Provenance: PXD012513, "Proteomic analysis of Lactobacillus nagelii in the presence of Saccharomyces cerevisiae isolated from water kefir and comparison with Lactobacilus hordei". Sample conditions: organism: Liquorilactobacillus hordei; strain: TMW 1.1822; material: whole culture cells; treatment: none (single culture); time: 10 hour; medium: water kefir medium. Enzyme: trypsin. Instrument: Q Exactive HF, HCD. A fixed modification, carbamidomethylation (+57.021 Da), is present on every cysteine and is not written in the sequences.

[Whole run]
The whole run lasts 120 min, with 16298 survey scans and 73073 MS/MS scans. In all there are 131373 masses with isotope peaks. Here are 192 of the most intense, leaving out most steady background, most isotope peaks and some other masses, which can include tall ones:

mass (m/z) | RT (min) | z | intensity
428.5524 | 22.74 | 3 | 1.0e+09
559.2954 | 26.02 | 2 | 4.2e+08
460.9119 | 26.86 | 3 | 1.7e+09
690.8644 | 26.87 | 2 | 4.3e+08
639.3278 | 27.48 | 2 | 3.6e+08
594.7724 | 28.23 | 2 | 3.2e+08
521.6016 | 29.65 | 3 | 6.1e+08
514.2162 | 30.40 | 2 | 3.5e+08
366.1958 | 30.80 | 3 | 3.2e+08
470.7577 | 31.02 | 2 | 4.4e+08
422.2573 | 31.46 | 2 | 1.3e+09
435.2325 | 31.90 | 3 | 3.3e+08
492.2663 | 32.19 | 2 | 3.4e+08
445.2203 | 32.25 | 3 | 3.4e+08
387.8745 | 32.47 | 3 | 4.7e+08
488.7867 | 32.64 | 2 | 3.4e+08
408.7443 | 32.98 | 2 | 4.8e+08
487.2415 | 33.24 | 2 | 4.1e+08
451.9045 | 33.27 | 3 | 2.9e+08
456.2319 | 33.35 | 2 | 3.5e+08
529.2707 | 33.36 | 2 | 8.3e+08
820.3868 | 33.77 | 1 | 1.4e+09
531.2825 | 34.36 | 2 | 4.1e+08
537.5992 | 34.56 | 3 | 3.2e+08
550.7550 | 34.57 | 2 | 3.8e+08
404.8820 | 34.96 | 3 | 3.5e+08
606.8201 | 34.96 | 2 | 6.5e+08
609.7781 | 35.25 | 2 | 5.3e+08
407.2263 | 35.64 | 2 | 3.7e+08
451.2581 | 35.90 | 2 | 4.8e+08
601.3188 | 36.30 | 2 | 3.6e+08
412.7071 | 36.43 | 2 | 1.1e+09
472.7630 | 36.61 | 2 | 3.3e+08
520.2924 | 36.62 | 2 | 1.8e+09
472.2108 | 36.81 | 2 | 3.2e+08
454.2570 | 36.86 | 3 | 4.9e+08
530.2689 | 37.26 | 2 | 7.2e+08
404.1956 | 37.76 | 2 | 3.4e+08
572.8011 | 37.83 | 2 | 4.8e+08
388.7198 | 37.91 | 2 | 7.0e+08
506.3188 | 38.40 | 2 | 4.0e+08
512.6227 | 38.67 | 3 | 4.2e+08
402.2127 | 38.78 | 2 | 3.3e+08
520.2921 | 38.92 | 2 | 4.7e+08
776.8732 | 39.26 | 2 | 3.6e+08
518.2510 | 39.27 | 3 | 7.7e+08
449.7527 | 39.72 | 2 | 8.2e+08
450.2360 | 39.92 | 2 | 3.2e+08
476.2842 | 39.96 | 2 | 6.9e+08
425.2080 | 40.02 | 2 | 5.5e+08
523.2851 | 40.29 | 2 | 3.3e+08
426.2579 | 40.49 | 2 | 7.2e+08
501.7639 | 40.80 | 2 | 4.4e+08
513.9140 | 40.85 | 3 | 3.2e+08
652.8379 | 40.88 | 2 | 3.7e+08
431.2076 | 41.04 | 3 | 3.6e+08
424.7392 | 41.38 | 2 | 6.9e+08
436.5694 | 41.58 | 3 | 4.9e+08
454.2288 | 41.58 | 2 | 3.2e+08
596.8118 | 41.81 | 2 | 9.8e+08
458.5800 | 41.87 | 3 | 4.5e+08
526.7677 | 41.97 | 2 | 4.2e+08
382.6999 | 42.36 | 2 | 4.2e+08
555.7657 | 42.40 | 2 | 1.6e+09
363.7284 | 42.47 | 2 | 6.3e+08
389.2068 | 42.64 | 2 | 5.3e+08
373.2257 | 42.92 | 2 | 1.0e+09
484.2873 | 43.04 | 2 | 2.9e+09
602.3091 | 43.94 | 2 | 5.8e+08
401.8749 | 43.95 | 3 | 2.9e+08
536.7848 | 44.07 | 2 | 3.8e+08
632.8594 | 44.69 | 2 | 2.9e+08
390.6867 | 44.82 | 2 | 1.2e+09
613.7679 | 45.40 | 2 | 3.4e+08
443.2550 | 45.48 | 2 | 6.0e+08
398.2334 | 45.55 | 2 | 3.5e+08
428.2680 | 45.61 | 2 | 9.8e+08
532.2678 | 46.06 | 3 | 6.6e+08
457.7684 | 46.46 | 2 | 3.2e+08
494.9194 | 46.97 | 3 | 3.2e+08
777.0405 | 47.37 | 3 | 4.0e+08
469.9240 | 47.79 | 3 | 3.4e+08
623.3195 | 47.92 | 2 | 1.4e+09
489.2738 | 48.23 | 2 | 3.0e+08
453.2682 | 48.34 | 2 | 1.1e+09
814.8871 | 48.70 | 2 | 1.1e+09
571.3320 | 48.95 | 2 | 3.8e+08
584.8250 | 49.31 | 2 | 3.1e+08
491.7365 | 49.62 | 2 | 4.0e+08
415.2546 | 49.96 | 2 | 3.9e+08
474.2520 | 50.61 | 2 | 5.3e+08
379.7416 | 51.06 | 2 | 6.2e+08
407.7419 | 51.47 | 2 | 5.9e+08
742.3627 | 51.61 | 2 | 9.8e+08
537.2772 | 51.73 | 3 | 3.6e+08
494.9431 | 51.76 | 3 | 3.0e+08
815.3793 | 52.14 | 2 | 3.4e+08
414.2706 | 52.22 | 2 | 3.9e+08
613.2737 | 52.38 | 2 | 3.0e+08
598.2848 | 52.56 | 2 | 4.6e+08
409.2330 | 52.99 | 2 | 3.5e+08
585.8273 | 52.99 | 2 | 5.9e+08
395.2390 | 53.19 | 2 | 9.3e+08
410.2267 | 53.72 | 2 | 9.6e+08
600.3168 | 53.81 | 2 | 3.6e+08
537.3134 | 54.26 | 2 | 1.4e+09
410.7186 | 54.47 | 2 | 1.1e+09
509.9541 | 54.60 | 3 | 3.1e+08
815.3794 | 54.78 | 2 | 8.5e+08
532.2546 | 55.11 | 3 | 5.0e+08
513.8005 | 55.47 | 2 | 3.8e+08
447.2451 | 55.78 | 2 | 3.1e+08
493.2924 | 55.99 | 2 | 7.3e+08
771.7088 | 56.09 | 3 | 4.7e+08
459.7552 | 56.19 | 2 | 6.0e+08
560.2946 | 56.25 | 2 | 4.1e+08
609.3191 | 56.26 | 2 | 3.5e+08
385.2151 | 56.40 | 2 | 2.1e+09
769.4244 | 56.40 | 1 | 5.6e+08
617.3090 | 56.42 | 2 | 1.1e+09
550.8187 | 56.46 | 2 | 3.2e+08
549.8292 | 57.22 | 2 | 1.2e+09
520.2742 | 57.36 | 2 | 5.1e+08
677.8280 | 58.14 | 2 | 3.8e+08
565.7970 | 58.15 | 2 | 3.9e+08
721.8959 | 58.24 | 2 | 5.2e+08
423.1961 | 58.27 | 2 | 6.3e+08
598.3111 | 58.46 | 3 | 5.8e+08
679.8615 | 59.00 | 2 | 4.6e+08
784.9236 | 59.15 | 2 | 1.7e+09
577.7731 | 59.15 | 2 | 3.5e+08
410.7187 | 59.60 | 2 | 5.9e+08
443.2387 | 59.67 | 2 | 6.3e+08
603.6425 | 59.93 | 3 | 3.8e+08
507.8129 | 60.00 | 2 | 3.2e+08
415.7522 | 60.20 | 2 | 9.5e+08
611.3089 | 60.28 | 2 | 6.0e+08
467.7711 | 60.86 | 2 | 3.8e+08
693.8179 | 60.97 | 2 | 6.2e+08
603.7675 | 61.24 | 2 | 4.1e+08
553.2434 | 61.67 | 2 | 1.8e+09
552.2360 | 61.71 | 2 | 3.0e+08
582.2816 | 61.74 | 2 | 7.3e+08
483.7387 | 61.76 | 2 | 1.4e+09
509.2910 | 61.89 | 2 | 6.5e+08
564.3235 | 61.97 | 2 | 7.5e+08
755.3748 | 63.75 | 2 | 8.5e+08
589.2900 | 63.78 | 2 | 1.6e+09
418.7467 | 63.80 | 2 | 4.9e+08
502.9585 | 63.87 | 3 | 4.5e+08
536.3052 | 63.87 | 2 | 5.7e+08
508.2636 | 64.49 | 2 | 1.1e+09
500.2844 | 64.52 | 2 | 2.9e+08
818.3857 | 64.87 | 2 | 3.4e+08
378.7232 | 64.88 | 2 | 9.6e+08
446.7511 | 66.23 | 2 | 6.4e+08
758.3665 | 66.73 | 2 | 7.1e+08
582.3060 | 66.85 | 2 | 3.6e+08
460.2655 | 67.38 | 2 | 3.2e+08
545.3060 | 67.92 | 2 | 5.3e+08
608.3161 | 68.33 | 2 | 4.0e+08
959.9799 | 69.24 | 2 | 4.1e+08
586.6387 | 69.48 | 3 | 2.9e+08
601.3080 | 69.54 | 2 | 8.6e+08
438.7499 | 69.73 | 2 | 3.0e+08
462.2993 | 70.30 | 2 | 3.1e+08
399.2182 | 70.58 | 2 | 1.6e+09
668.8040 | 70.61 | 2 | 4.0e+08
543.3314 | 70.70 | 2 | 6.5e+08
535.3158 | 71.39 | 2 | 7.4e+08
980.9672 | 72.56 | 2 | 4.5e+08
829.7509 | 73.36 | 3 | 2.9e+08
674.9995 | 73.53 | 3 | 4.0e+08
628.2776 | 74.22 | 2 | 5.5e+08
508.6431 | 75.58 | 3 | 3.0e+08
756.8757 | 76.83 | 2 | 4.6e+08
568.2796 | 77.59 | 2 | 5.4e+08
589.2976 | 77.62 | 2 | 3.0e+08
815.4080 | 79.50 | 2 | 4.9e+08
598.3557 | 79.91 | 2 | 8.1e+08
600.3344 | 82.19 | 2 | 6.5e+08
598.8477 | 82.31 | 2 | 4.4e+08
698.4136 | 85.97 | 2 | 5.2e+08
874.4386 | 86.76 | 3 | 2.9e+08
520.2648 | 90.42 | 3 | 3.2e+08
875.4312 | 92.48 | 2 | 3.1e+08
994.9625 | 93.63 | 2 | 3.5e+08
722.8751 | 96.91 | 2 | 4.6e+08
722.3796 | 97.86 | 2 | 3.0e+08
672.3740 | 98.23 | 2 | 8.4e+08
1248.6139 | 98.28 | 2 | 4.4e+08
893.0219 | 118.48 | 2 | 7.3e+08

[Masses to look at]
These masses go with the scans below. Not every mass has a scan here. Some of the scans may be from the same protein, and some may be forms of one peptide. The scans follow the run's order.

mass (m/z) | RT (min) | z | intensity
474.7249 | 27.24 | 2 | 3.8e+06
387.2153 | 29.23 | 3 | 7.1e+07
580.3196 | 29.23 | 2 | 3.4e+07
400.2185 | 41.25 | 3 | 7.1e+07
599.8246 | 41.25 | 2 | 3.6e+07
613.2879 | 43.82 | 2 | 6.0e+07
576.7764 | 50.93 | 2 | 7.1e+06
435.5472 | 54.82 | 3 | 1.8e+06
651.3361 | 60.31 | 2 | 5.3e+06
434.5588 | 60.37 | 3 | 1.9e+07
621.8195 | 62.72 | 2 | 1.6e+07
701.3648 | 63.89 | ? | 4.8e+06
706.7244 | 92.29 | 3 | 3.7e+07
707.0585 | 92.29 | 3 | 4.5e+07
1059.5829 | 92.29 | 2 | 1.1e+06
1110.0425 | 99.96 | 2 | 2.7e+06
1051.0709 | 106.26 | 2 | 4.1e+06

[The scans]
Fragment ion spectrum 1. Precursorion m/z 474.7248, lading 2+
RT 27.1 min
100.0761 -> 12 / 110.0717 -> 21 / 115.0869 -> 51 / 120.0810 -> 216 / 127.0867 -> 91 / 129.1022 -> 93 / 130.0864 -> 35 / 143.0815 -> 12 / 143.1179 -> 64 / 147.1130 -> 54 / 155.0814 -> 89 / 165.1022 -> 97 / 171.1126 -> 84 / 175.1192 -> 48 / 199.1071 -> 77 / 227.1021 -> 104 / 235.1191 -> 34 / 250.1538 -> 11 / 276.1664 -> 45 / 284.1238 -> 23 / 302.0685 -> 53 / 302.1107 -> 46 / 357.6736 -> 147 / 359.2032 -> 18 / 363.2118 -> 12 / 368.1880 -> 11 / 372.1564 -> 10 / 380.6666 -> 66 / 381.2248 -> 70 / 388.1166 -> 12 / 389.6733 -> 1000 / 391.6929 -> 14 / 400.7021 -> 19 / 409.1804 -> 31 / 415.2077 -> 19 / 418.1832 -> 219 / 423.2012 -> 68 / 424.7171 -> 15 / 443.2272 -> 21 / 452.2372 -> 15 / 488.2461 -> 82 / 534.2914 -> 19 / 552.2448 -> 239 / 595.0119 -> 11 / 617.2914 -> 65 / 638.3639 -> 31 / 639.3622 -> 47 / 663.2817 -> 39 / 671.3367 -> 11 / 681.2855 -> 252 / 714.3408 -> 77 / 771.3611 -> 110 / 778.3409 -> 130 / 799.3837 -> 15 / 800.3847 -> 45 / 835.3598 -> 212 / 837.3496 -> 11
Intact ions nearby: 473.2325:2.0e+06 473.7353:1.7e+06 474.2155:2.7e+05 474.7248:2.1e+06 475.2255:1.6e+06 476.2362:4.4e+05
Candidate: LGPEEM(+15.99)TR [99%]
From: DNA-directed RNA polymerase subunit beta (rpoB, A0A3Q8CXX9, Liquorilactobacillus hordei)
Matched peaks: y1 +R = 175.1192, y2 +T = 276.1664, y3 +M(+15.99) = 423.2012, y4 +E = 552.2448, y5 +E = 681.2855, y6 +P = 778.3409, y6++ = 389.6733, y7 +G = 835.3598, y7++ = 418.1832, b2 +LG = 171.1126, y3-CH4SO = 359.2032, y4-CH4SO = 488.2461, y5-CH4SO = 617.2914, y5-H2O = 663.2817, y6-CH4SO = 714.3408, y6-CH4SO++ = 357.6736, y6-H2O++ = 380.6666, y7-CH4SO = 771.3611, y7-H2O++ = 409.1804, b3-H2O = 250.1538, a2 = 143.1179, int(GP-CO) = 127.0867, int(GP) = 155.0814, int(PE-CO) = 199.1071, int(PE) = 227.1021, int(GPE) = 284.1238

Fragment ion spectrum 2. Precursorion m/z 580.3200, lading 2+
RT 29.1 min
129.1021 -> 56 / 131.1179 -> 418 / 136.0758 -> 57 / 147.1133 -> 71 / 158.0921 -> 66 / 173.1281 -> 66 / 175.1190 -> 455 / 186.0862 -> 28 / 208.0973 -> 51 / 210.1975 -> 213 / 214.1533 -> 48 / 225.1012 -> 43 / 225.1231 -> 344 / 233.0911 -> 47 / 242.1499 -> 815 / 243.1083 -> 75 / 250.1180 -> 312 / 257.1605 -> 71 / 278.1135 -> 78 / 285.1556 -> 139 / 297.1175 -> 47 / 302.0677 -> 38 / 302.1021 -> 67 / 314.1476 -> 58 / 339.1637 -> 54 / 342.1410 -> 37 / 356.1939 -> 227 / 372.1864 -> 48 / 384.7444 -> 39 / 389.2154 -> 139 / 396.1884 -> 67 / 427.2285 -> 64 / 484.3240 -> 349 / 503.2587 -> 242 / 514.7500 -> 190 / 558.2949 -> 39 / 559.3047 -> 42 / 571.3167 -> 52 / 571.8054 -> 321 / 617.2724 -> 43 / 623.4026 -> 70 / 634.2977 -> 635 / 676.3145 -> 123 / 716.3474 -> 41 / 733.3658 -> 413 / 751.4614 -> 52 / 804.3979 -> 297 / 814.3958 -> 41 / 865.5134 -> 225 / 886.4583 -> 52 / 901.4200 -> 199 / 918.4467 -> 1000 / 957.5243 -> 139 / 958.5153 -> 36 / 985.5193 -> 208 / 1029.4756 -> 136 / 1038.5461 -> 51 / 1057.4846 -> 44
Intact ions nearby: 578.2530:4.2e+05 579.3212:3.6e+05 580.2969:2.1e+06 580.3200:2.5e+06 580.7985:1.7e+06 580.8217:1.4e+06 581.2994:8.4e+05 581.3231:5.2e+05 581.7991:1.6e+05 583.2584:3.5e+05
Candidate: NYNQRPIVR [95%]
From: DNA-directed RNA polymerase subunit beta (rpoB, A0A3Q8CXX9, Liquorilactobacillus hordei)
Matched peaks: y1 +R = 175.1190, y4 +PIV = 484.3240, y6++ +QR = 384.7444, b2 +NY = 278.1135, b5 +NQR = 676.3145, b7 +PI = 886.4583, b8 +V = 985.5193, y1-NH3 = 158.0921, y2-NH3 = 257.1605, y5-NH3 = 623.4026, y6-NH3 = 751.4614, a2 = 250.1180, a8 = 957.5243, prec-H2O++ = 571.3167, prec-NH3++ = 571.8054, imm(Y) = 136.0758
Looks chimeric with: IQNAVMNNQK, charge 2, m/z 580.30; its peaks: y1 = 147.1133, b2 = 242.1499, b3 = 356.1939, y3 = 389.2154, b4 = 427.2285, y4 = 503.2587, y5 = 634.2977, y6 = 733.3658, y7 = 804.3979, y8 = 918.4467

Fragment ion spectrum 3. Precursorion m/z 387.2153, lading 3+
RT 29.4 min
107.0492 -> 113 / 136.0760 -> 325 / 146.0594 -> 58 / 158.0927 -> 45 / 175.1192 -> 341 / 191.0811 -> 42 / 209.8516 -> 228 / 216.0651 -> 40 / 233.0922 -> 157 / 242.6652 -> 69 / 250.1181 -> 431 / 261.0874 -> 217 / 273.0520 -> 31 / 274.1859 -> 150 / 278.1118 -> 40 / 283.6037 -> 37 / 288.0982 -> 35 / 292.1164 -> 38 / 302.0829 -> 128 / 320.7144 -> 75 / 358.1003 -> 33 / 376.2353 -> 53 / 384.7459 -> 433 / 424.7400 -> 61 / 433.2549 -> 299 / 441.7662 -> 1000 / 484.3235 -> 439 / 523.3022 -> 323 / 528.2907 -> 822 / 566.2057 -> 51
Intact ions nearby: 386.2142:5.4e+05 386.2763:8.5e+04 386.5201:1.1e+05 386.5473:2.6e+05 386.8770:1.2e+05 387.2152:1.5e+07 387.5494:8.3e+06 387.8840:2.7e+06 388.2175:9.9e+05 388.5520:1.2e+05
The same neutral mass as scan 2, in a different charge state and at about the same time. Recurring here: scan 2's b2, y1, y4 and y6++.
Candidate: NYNQRPIVR [99%]
From: DNA-directed RNA polymerase subunit beta (rpoB, A0A3Q8CXX9, Liquorilactobacillus hordei)
Matched peaks: y1 +R = 175.1192, y2 +V = 274.1859, y4 +PI = 484.3235, y4++ = 242.6652, y5++ +R = 320.7144, y6++ +Q = 384.7459, y7++ +N = 441.7662, y8++ +Y = 523.3022, b2 +NY = 278.1118, y1-NH3 = 158.0927, y6-NH3++ = 376.2353, y7-NH3++ = 433.2549, b2-NH3 = 261.0874, a2 = 250.1181, imm(Y) = 136.0760

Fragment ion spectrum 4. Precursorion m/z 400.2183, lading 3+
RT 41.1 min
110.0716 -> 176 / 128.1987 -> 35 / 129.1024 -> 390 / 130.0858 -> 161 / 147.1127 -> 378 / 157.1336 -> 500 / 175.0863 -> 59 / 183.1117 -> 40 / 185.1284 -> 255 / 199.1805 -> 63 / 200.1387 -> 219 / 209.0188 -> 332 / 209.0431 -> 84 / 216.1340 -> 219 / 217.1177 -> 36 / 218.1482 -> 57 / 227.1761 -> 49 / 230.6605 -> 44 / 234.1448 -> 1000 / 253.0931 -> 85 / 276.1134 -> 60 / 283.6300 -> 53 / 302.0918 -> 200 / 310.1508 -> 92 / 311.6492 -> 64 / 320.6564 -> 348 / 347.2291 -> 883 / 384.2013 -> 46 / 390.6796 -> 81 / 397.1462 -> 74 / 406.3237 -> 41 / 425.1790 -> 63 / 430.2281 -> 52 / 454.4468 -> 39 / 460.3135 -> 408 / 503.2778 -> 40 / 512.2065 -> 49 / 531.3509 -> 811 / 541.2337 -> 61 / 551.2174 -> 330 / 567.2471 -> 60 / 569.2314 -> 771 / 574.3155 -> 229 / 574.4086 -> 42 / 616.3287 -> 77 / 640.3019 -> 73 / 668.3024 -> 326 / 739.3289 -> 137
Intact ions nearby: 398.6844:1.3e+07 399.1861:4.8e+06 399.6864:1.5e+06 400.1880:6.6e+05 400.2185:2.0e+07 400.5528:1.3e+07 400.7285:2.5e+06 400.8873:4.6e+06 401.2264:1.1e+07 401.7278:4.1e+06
Candidate: TAHDSGVALISK [99%]
From: DNA-directed RNA polymerase subunit beta (rpoB, A0A3Q8CXX9, Liquorilactobacillus hordei)
Matched peaks: y1 +K = 147.1127, y2 +S = 234.1448, y3 +I = 347.2291, y4 +L = 460.3135, y4++ = 230.6605, y5 +A = 531.3509, b3 +TAH = 310.1508, b4 +D = 425.1790, b5 +S = 512.2065, b6 +G = 569.2314, b7 +V = 668.3024, y1-H2O = 129.1024, y1-NH3 = 130.0858, y2-H2O = 216.1340, y2-NH3 = 217.1177, b6-H2O = 551.2174, b6-H2O++ = 276.1134, a6 = 541.2337, a7 = 640.3019, int(AL-CO) = 157.1336, int(AL) = 185.1284, int(LI-CO) = 199.1805, int(LI) = 227.1761, int(HD) = 253.0931, int(HDSG) = 397.1462, imm(H) = 110.0716

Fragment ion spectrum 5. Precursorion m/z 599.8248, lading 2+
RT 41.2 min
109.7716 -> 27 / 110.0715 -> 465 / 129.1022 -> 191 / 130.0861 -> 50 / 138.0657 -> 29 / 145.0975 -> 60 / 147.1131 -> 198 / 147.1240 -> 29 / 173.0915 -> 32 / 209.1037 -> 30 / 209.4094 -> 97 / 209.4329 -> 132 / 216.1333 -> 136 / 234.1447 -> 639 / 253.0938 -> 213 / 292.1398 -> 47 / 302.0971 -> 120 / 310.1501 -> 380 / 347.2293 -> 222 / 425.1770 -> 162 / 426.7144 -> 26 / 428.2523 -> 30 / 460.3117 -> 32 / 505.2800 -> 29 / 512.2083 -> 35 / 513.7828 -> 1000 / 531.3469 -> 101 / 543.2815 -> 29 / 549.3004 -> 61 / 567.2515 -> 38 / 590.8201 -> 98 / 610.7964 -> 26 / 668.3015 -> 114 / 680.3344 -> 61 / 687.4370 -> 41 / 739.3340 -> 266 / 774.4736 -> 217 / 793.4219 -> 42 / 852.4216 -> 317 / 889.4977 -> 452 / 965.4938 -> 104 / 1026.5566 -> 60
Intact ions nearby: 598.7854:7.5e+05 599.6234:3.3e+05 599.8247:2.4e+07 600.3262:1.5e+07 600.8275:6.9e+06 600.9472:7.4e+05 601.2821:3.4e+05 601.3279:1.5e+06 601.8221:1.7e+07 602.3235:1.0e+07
The same neutral mass as scan 4, in a different charge state and at about the same time. The peaks in common include scan 4's b4, b5, b7, y1, y2, y3, y4 and y5.
Candidate: TAHDSGVALISK [99%]
From: DNA-directed RNA polymerase subunit beta (rpoB, A0A3Q8CXX9, Liquorilactobacillus hordei)
Matched peaks: y1 +K = 147.1131, y2 +S = 234.1447, y3 +I = 347.2293, y4 +L = 460.3117, y5 +A = 531.3469, y7 +GV = 687.4370, y8 +S = 774.4736, y9 +D = 889.4977, y10 +H = 1026.5566, y10++ = 513.7828, y11++ +A = 549.3004, b2 +TA = 173.0915, b3 +H = 310.1501, b4 +D = 425.1770, b5 +S = 512.2083, b7 +GV = 668.3015, b8 +A = 739.3340, b9 +L = 852.4216, b9++ = 426.7144, b10 +I = 965.4938, y1-H2O = 129.1022, y1-NH3 = 130.0861, y2-H2O = 216.1333, b3-H2O = 292.1398, a2 = 145.0975, prec-H2O++ = 590.8201, int(AH) = 209.1037, int(HD) = 253.0938, imm(H) = 110.0715

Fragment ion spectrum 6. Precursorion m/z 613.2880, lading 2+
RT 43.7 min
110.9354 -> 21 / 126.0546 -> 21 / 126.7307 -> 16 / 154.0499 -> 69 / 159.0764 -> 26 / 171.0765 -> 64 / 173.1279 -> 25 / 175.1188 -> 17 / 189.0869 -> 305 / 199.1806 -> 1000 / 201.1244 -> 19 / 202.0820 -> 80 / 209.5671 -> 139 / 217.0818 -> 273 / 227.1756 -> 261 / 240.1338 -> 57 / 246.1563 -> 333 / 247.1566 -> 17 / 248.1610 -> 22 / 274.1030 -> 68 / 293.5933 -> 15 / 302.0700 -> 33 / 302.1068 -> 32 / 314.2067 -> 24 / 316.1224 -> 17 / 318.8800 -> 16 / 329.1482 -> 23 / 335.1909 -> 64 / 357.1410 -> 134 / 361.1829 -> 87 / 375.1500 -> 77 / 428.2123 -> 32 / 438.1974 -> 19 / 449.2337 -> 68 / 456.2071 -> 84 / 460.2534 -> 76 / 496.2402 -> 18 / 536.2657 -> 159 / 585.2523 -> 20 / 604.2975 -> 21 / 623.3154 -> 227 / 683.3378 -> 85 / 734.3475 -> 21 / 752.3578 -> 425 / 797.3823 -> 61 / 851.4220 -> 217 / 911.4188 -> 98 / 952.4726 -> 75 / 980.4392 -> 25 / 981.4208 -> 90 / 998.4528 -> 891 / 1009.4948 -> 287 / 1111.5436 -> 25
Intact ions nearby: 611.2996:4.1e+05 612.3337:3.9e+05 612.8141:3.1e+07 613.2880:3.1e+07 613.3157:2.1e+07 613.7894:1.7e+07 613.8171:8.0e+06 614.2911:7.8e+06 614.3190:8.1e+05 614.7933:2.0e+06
Candidate: SEGTVEYVDAR [99%]
From: DNA-directed RNA polymerase subunit beta (rpoB, A0A3Q8CXX9, Liquorilactobacillus hordei)
Matched peaks: y1 +R = 175.1188, y2 +A = 246.1563, y3 +D = 361.1829, y4 +V = 460.2534, y5 +Y = 623.3154, y6 +E = 752.3578, y7 +V = 851.4220, y8 +T = 952.4726, y9 +G = 1009.4948, b2 +SE = 217.0818, b3 +G = 274.1030, b4 +T = 375.1500, y6-H2O = 734.3475, y9-H2O++ = 496.2402, b4-H2O = 357.1410, b5-H2O = 456.2071, b6-H2O = 585.2523, a2 = 189.0869, int(GT) = 159.0764, int(TV-CO) = 173.1279, int(TV) = 201.1244
Looks chimeric with: LISNNFSNSTK, charge 2, m/z 612.81; its peaks: b2 = 227.1756, y2 = 248.1610, b3 = 314.2067, y3 = 335.1909, y4 = 449.2337, y5 = 536.2657, y6 = 683.3378, y7 = 797.3823, y8 = 911.4188, y9 = 998.4528, y10 = 1111.5436

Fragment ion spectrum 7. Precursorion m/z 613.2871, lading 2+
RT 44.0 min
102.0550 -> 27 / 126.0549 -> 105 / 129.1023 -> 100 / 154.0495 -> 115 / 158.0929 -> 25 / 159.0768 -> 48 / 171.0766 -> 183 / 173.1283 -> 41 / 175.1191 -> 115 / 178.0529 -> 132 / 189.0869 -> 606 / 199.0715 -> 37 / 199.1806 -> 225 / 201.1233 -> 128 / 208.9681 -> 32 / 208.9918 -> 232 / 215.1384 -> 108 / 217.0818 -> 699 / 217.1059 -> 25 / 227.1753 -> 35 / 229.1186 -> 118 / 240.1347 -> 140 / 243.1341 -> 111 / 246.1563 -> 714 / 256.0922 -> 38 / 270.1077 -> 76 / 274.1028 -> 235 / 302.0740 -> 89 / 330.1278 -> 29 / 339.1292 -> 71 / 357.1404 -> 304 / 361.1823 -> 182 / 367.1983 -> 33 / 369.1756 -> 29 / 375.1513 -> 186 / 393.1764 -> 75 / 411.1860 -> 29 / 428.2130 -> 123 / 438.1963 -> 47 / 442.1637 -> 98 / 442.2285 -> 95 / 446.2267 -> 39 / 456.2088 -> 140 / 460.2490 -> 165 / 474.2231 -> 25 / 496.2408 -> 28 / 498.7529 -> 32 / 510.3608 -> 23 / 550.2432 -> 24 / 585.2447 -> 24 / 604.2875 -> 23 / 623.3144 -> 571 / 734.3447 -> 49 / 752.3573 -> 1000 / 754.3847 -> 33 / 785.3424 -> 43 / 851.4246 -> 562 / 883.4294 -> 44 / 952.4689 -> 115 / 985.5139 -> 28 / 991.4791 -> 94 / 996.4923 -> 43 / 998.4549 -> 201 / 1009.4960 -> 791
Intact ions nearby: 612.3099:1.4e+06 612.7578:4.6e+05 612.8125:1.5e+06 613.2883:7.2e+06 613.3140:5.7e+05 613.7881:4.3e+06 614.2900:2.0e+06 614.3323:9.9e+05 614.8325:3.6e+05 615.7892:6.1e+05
The same precursor as scan 6 and at about the same time. Shared peaks include scan 6's y2, y3, y4, y5, y6, y7, y8 and y9.
Candidate: SEGTVEYVDAR [99%]
From: DNA-directed RNA polymerase subunit beta (rpoB, A0A3Q8CXX9, Liquorilactobacillus hordei)
Matched peaks: y1 +R = 175.1191, y2 +A = 246.1563, y3 +D = 361.1823, y4 +V = 460.2490, y5 +Y = 623.3144, y6 +E = 752.3573, y7 +V = 851.4246, y8 +T = 952.4689, y9 +G = 1009.4960, b2 +SE = 217.0818, b3 +G = 274.1028, b4 +T = 375.1513, b5 +V = 474.2231, y1-NH3 = 158.0929, y6-H2O = 734.3447, y9-H2O = 991.4791, y9-H2O++ = 496.2408, b2-H2O = 199.0715, b3-H2O = 256.0922, b4-H2O = 357.1404, b5-H2O = 456.2088, a2 = 189.0869, a5 = 446.2267, prec-H2O++ = 604.2875, int(GT) = 159.0768, int(TV-CO) = 173.1283, int(TV) = 201.1233, int(VE) = 229.1186, imm(E) = 102.0550

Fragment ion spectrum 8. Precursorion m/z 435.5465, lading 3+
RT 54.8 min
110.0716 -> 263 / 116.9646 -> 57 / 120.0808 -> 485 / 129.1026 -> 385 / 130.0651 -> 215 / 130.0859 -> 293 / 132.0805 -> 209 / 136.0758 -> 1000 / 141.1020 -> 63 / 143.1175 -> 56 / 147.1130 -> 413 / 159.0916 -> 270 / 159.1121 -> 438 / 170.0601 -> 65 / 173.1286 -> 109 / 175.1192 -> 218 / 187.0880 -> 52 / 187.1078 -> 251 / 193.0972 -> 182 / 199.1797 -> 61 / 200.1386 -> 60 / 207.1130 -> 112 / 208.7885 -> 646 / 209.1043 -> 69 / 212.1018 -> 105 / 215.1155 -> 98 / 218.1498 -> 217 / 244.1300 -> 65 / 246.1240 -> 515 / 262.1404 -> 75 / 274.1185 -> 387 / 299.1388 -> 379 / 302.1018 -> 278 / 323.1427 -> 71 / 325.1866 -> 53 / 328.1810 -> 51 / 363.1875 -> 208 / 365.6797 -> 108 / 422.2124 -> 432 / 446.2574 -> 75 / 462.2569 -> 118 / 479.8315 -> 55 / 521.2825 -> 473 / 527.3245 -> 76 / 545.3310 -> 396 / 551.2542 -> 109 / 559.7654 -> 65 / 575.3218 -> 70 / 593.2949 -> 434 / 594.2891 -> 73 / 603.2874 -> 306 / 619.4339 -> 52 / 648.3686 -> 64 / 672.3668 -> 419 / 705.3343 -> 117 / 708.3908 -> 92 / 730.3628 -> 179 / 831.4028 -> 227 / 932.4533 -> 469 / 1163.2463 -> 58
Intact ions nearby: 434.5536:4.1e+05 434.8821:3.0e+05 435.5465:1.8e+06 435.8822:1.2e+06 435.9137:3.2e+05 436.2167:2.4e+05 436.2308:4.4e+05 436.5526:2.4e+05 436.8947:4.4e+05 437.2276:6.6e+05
Candidate: VSWTTHMVTDK [99%]
From: DNA-directed RNA polymerase subunit beta (rpoB, A0A3Q8CXX9, Liquorilactobacillus hordei)
Matched peaks: y1 +K = 147.1130, y2 +D = 262.1404, y3 +T = 363.1875, y4 +V = 462.2569, y5 +M = 593.2949, y6 +H = 730.3628, y6++ = 365.6797, y7 +T = 831.4028, y8 +T = 932.4533, y9++ +W = 559.7654, y10++ +S = 603.2874, b2 +VS = 187.1078, y1-H2O = 129.1026, y1-NH3 = 130.0859, y2-H2O = 244.1300, y9-NH3++ = 551.2542, a2 = 159.1121, imm(H) = 110.0716, imm(W) = 159.0916

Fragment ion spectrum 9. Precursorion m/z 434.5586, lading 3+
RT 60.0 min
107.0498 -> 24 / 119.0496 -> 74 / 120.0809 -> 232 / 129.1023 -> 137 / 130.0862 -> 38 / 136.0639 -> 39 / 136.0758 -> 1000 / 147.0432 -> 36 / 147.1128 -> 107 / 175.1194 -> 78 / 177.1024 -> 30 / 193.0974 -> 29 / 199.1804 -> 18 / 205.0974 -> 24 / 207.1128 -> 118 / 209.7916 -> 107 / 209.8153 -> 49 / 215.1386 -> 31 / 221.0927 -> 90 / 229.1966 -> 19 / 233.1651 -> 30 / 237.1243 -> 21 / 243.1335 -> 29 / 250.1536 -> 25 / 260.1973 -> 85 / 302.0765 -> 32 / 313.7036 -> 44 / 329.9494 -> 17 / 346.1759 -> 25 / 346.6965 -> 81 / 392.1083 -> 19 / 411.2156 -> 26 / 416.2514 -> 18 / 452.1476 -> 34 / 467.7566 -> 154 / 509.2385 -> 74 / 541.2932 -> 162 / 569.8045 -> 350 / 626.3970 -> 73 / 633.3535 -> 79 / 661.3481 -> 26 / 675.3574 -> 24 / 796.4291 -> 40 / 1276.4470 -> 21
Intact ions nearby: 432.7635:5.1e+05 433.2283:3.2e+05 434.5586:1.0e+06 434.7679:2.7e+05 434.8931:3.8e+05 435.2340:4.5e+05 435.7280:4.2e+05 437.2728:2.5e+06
Candidate: YGFIETPYRR [99%]
From: DNA-directed RNA polymerase subunit beta (rpoB, A0A3Q8CXX9, Liquorilactobacillus hordei)
Matched peaks: y1 +R = 175.1194, y5++ = 346.6965, y6++ +E = 411.2156, y7++ +I = 467.7566, y8++ +F = 541.2932, y9++ +G = 569.8045, b2 +YG = 221.0927, y5-NH3 = 675.3574, a2 = 193.0974, int(GF-CO) = 177.1024, int(GF) = 205.0974, int(IE-CO) = 215.1386, int(IE) = 243.1335, imm(F) = 120.0809, imm(Y) = 136.0758

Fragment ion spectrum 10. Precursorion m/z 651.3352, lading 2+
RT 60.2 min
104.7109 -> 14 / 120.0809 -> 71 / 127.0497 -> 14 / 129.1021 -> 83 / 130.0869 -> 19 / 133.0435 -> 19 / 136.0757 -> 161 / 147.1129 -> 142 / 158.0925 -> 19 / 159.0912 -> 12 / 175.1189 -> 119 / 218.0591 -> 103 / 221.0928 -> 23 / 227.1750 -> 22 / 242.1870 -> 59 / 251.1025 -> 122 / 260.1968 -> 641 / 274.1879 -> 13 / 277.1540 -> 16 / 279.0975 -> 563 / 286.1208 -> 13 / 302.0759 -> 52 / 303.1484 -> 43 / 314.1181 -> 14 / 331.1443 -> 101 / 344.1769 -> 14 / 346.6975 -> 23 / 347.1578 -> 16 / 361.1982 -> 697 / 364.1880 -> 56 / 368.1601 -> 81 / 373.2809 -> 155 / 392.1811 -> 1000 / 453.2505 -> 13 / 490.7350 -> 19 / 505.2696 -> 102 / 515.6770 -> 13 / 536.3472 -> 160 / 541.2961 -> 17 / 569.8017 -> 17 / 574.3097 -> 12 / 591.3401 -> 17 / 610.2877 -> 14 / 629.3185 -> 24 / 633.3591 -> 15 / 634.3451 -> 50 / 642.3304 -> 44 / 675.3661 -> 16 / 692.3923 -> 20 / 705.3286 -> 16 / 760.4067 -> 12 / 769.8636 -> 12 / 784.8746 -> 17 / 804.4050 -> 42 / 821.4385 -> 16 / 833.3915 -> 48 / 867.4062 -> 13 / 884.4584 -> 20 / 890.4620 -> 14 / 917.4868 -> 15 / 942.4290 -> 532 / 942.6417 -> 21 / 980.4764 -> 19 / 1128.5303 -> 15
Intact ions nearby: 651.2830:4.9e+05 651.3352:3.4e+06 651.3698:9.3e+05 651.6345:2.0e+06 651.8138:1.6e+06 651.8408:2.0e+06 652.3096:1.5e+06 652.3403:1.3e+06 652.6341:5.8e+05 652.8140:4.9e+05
Same neutral mass as scan 9, at another charge and at about the same time. The peaks in common include that scan's b2, y1, y5++, y8++ and y9++.
Candidate: YGFIETPYRR [90%]
From: DNA-directed RNA polymerase subunit beta (rpoB, A0A3Q8CXX9, Liquorilactobacillus hordei)
Matched peaks: y1 +R = 175.1189, y4 +PYR = 591.3401, y5 +T = 692.3923, y5++ = 346.6975, y6 +E = 821.4385, y8++ +FI = 541.2961, y9++ +G = 569.8017, b2 +YG = 221.0928, b3 +F = 368.1601, b5 +IE = 610.2877, y1-NH3 = 158.0925, y4-NH3 = 574.3097, y5-NH3 = 675.3661, y6-NH3 = 804.4050, y7-NH3 = 917.4868, prec-H2O++ = 642.3304, imm(F) = 120.0809, imm(Y) = 136.0757

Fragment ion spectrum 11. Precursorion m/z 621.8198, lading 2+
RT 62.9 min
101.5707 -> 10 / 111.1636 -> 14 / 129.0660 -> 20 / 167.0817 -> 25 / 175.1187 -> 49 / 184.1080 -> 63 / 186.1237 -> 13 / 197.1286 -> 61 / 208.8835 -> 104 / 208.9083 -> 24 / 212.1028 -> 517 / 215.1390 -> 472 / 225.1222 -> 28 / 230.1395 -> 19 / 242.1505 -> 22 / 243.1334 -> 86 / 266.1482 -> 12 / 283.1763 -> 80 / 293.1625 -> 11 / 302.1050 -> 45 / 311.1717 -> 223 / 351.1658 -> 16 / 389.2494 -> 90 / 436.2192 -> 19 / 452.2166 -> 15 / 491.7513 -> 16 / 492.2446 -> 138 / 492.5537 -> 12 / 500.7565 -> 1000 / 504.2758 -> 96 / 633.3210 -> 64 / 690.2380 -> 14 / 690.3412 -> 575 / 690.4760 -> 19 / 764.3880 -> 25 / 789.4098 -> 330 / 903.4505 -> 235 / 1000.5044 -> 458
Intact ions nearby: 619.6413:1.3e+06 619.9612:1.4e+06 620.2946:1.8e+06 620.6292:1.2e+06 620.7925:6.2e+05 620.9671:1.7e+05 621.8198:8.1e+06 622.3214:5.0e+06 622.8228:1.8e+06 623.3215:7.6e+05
Candidate: EIPNVGEDTLR [99%]
From: DNA-directed RNA polymerase subunit beta (rpoB, A0A3Q8CXX9, Liquorilactobacillus hordei)
Matched peaks: y1 +R = 175.1187, y3 +TL = 389.2494, y4 +D = 504.2758, y5 +E = 633.3210, y6 +G = 690.3412, y7 +V = 789.4098, y8 +N = 903.4505, y9 +P = 1000.5044, y9++ = 500.7565, b2 +EI = 243.1334, y9-H2O++ = 491.7513, y9-NH3++ = 492.2446, b2-H2O = 225.1222, b4-H2O = 436.2192, a2 = 215.1390, int(PN-CO) = 184.1080, int(PN) = 212.1028, int(PNV) = 311.1717

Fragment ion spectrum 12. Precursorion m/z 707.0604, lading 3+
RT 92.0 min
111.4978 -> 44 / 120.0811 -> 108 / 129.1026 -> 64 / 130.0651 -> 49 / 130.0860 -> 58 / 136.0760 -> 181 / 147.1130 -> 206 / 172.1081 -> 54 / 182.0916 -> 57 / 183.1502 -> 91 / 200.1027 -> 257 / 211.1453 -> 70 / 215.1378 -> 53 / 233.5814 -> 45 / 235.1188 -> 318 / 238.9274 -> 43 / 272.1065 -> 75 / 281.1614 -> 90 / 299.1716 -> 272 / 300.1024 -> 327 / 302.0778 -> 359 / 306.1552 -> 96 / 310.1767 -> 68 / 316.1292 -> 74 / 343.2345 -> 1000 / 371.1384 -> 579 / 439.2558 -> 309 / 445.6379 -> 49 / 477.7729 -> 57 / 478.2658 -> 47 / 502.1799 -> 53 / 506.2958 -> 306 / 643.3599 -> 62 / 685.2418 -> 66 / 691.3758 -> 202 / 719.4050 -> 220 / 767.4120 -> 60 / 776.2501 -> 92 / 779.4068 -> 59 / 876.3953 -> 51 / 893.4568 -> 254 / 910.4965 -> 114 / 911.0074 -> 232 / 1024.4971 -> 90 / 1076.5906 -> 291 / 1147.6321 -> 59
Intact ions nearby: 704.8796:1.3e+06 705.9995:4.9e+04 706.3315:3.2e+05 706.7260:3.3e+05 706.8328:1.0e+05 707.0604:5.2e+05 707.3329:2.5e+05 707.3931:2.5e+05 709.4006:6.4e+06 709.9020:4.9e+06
Candidate: QAVPLLDPHAPLVGTGIEYK with an M+1 precursor [55%]; or QAVPLIDPHAPLVGTGIEYK with an M+1 precursor [35%]
From: DNA-directed RNA polymerase subunit beta (rpoB, A0A3Q8CXX9, Liquorilactobacillus hordei)
Matched peaks (best match): y1 +K = 147.1130, y2 +Y = 310.1767, y10 = 1076.5906, y11 +A = 1147.6321, y13++ +PH = 691.3758, y17++ = 910.4965, b2 +QA = 200.1027, b3 +V = 299.1716, y1-H2O = 129.1026, y1-NH3 = 130.0860, b2-H2O = 182.0916, b3-H2O = 281.1614, b7-H2O = 719.4050, a2 = 172.1081, int(PHA) = 306.1552, int(PLLD) = 439.2558, imm(Y) = 136.0760

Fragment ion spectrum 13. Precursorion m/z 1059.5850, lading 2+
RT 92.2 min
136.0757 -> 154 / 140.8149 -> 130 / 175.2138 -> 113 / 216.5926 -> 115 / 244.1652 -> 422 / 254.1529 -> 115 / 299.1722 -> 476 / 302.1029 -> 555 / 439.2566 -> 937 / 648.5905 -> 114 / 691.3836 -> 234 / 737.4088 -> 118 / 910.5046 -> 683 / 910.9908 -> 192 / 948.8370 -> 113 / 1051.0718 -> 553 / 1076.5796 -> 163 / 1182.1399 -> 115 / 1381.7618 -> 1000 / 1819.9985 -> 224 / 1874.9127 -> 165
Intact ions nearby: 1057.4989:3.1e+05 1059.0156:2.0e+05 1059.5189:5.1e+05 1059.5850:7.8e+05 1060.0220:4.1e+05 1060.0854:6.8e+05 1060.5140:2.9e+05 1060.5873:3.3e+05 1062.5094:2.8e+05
Candidate: QAVPLIDPHAPLVGTGIEYK [30%]; or QAVPLLDPHAPLVGTGIEYK [30%]
From: DNA-directed RNA polymerase subunit beta (rpoB, A0A3Q8CXX9, Liquorilactobacillus hordei), if the peptide is right
Matched peaks (best match): y10 = 1076.5796, y13 +PHA = 1381.7618, y13++ = 691.3836, y17 = 1819.9985, y17++ = 910.5046, b3 +QAV = 299.1722, b7 = 737.4088, prec-NH3++ = 1051.0718, int(PLID) = 439.2566, imm(Y) = 136.0757

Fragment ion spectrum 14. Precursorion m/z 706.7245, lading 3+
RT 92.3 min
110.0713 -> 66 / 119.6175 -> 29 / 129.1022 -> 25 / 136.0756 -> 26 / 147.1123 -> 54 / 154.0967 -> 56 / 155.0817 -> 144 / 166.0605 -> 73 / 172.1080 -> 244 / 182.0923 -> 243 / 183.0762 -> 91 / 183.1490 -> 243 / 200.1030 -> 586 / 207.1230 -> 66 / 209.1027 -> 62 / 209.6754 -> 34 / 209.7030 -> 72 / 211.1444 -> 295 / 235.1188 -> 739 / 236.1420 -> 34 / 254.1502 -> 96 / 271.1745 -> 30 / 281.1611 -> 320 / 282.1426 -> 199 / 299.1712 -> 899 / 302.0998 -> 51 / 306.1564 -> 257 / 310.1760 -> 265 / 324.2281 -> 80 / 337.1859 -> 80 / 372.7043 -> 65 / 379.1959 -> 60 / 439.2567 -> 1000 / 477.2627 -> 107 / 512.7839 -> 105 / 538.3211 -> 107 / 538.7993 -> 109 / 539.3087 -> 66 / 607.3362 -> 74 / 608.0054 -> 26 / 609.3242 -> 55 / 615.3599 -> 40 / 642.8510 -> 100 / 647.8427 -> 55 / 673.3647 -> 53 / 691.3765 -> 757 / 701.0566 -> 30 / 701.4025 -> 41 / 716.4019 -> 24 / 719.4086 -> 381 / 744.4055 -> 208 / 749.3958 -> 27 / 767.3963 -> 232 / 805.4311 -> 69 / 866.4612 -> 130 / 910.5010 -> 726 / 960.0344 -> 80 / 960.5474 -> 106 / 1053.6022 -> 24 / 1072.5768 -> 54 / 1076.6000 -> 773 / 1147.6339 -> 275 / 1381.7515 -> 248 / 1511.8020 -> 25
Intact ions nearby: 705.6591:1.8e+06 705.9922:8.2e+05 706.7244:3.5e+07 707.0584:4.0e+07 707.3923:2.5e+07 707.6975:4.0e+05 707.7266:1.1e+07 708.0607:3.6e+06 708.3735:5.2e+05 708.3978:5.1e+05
Candidate: QAVPLIDPHAPLVGTGIEYK [50%]; or QAVPLLDPHAPLVGTGIEYK [50%]
From: DNA-directed RNA polymerase subunit beta (rpoB, A0A3Q8CXX9, Liquorilactobacillus hordei)
Matched peaks (best match): y1 +K = 147.1123, y2 +Y = 310.1760, y5 +GIE = 609.3242, y7 +GT = 767.3963, y8 +V = 866.4612, y10 +PL = 1076.6000, y10++ = 538.7993, y11 +A = 1147.6339, y12++ +H = 642.8510, y13 +P = 1381.7515, y13++ = 691.3765, y15++ +ID = 805.4311, y17++ +PL = 910.5010, y17+++ = 607.3362, y18++ +V = 960.0344, b2 +QA = 200.1030, b3 +V = 299.1712, y1-H2O = 129.1022, b2-H2O = 182.0923, b2-NH3 = 183.0762, b3-H2O = 281.1611, b3-NH3 = 282.1426, b4-NH3 = 379.1959, b7-H2O = 719.4086, b9-H2O++ = 477.2627, b10-H2O++ = 512.7839, a2 = 172.1080, a3 = 271.1745, int(PL-CO) = 183.1490, int(PH-CO) = 207.1230, int(HA) = 209.1027, int(PL) = 211.1444, int(PH) = 235.1188, int(PHA) = 306.1564, int(PLI) = 324.2281, int(PLID) = 439.2567, int(PHAPLV) = 615.3599, int(PLIDPH) = 673.3647, imm(H) = 110.0713, imm(Y) = 136.0756

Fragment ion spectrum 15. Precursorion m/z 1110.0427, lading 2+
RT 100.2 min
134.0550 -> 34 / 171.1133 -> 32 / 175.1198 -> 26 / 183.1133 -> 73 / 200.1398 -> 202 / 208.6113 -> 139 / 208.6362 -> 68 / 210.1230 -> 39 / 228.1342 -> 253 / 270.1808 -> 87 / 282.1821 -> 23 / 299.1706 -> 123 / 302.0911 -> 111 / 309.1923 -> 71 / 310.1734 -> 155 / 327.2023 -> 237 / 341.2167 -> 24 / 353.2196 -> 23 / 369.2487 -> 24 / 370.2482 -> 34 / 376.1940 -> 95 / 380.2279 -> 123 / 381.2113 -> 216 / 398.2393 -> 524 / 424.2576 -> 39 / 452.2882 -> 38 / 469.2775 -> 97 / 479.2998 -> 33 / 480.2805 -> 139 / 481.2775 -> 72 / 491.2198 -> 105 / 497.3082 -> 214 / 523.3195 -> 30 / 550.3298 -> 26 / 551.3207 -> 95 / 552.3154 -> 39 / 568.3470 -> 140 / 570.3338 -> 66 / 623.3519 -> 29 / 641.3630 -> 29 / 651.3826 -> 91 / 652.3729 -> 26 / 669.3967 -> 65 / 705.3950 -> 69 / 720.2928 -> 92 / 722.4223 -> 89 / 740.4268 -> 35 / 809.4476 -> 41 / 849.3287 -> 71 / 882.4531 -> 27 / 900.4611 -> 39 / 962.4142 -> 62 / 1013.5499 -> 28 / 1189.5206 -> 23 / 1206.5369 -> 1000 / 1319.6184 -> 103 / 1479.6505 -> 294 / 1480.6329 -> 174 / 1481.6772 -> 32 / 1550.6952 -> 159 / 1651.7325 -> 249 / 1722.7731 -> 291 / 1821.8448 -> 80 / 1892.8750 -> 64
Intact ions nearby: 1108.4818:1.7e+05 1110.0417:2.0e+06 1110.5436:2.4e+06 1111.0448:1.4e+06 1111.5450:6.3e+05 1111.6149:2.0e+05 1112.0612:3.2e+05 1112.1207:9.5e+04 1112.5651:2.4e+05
Candidate: QVVAVATACIPFLENDDSNR [99%]
From: DNA-directed RNA polymerase subunit beta (rpoB, A0A3Q8CXX9, Liquorilactobacillus hordei)
Matched peaks: y1 +R = 175.1198, y3 +SN = 376.1940, y4 +D = 491.2198, y6 +ND = 720.2928, y7 +E = 849.3287, y8 +L = 962.4142, y10 +PF = 1206.5369, y11 +I = 1319.6184, y12 +C = 1479.6505, y13 +A = 1550.6952, y14 +T = 1651.7325, y15 +A = 1722.7731, y16 +V = 1821.8448, y17 +A = 1892.8750, b2 +QV = 228.1342, b3 +V = 327.2023, b4 +A = 398.2393, b5 +V = 497.3082, b6 +A = 568.3470, b7 +T = 669.3967, b8 +A = 740.4268, b9 +C = 900.4611, b10 +I = 1013.5499, y10-NH3 = 1189.5206, b2-H2O = 210.1230, b3-H2O = 309.1923, b3-NH3 = 310.1734, b4-H2O = 380.2279, b4-NH3 = 381.2113, b5-H2O = 479.2998, b5-NH3 = 480.2805, b6-H2O = 550.3298, b6-NH3 = 551.3207, b7-H2O = 651.3826, b7-NH3 = 652.3729, b8-H2O = 722.4223, b9-H2O = 882.4531, a2 = 200.1398, int(VA) = 171.1133, int(VVA) = 270.1808, int(VAVA) = 341.2167, int(VVAV) = 369.2487

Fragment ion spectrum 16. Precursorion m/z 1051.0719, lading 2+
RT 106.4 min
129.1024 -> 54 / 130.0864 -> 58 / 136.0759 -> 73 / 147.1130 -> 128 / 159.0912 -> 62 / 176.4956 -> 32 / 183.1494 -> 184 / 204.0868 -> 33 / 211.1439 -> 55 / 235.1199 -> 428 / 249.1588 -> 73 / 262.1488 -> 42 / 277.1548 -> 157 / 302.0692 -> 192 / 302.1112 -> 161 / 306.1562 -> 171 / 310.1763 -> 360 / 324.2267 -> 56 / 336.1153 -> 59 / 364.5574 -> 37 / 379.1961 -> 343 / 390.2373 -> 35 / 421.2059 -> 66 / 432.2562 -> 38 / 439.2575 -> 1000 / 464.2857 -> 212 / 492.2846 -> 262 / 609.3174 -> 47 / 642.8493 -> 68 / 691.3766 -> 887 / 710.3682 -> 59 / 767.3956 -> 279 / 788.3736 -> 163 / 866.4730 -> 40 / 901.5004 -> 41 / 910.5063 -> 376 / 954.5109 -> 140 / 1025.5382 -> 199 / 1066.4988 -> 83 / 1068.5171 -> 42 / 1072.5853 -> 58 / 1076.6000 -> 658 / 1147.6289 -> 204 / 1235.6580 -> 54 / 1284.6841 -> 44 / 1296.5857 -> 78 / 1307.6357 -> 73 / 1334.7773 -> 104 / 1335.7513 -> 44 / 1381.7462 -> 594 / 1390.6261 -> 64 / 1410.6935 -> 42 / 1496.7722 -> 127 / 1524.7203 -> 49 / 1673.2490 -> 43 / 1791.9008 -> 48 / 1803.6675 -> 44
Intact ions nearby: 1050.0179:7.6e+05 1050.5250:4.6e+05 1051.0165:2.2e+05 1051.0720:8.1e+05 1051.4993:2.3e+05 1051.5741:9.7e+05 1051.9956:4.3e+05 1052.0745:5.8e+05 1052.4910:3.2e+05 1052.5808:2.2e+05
Candidate: (-17.03)-QAVPLIDPHAPLVGTGIEYK [50%]; or (-17.03)-QAVPLLDPHAPLVGTGIEYK [50%]
From: DNA-directed RNA polymerase subunit beta (rpoB, A0A3Q8CXX9, Liquorilactobacillus hordei)
Matched peaks (best match): y1 +K = 147.1130, y2 +Y = 310.1763, y5 +GIE = 609.3174, y6 +T = 710.3682, y7 +G = 767.3956, y8 +V = 866.4730, y10 +PL = 1076.6000, y11 +A = 1147.6289, y12 +H = 1284.6841, y12++ = 642.8493, y13 +P = 1381.7462, y13++ = 691.3766, y14 +D = 1496.7722, y17++ +PLI = 910.5063, b4 = 379.1961, b5 +L = 492.2846, b9 = 954.5109, b10 +A = 1025.5382, b12 +PL = 1235.6580, y1-H2O = 129.1024, y1-NH3 = 130.0864, y3-H2O = 421.2059, y17-H2O++ = 901.5004, a5 = 464.2857, int(PL-CO) = 183.1494, int(PL) = 211.1439, int(PH) = 235.1199, int(PHA) = 306.1562, int(PLI) = 324.2267, int(PLID) = 439.2575, imm(Y) = 136.0759

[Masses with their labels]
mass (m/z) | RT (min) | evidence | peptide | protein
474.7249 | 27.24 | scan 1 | LGPEEM(+15.99)TR | rpoB
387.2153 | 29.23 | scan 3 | NYNQRPIVR | rpoB
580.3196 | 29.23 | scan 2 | NYNQRPIVR | rpoB
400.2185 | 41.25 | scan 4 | TAHDSGVALISK | rpoB
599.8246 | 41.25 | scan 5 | TAHDSGVALISK | rpoB
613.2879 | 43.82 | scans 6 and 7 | SEGTVEYVDAR | rpoB
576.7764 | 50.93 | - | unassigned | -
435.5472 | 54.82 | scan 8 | VSWTTHMVTDK | rpoB
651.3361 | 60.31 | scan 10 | YGFIETPYRR | rpoB
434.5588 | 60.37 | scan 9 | YGFIETPYRR | rpoB
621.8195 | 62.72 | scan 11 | EIPNVGEDTLR | rpoB
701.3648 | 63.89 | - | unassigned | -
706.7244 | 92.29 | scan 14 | QAVPLIDPHAPLVGTGIEYK (I or L uncertain) | rpoB
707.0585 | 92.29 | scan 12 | QAVPLLDPHAPLVGTGIEYK with an M+1 precursor (I or L uncertain) | rpoB
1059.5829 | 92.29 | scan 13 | QAVPLIDPHAPLVGTGIEYK (only a guess) | rpoB, if the peptide is right
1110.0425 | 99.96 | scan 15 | QVVAVATACIPFLENDDSNR | rpoB
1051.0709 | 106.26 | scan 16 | (-17.03)-QAVPLIDPHAPLVGTGIEYK (I or L uncertain) | rpoB

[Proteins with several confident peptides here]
- Scans 1, 2, 3, 4, 5, 6, 7, 8, 9, 10, 11, 12, 14, 15 and 16: 10 peptides of DNA-directed RNA polymerase subunit beta (rpoB, A0A3Q8CXX9, Liquorilactobacillus hordei). These scans cover residues 545-565, 622-641, 651-693, 720-728 and 801-819 of its 1195 residues. Scan 13 may belong here too.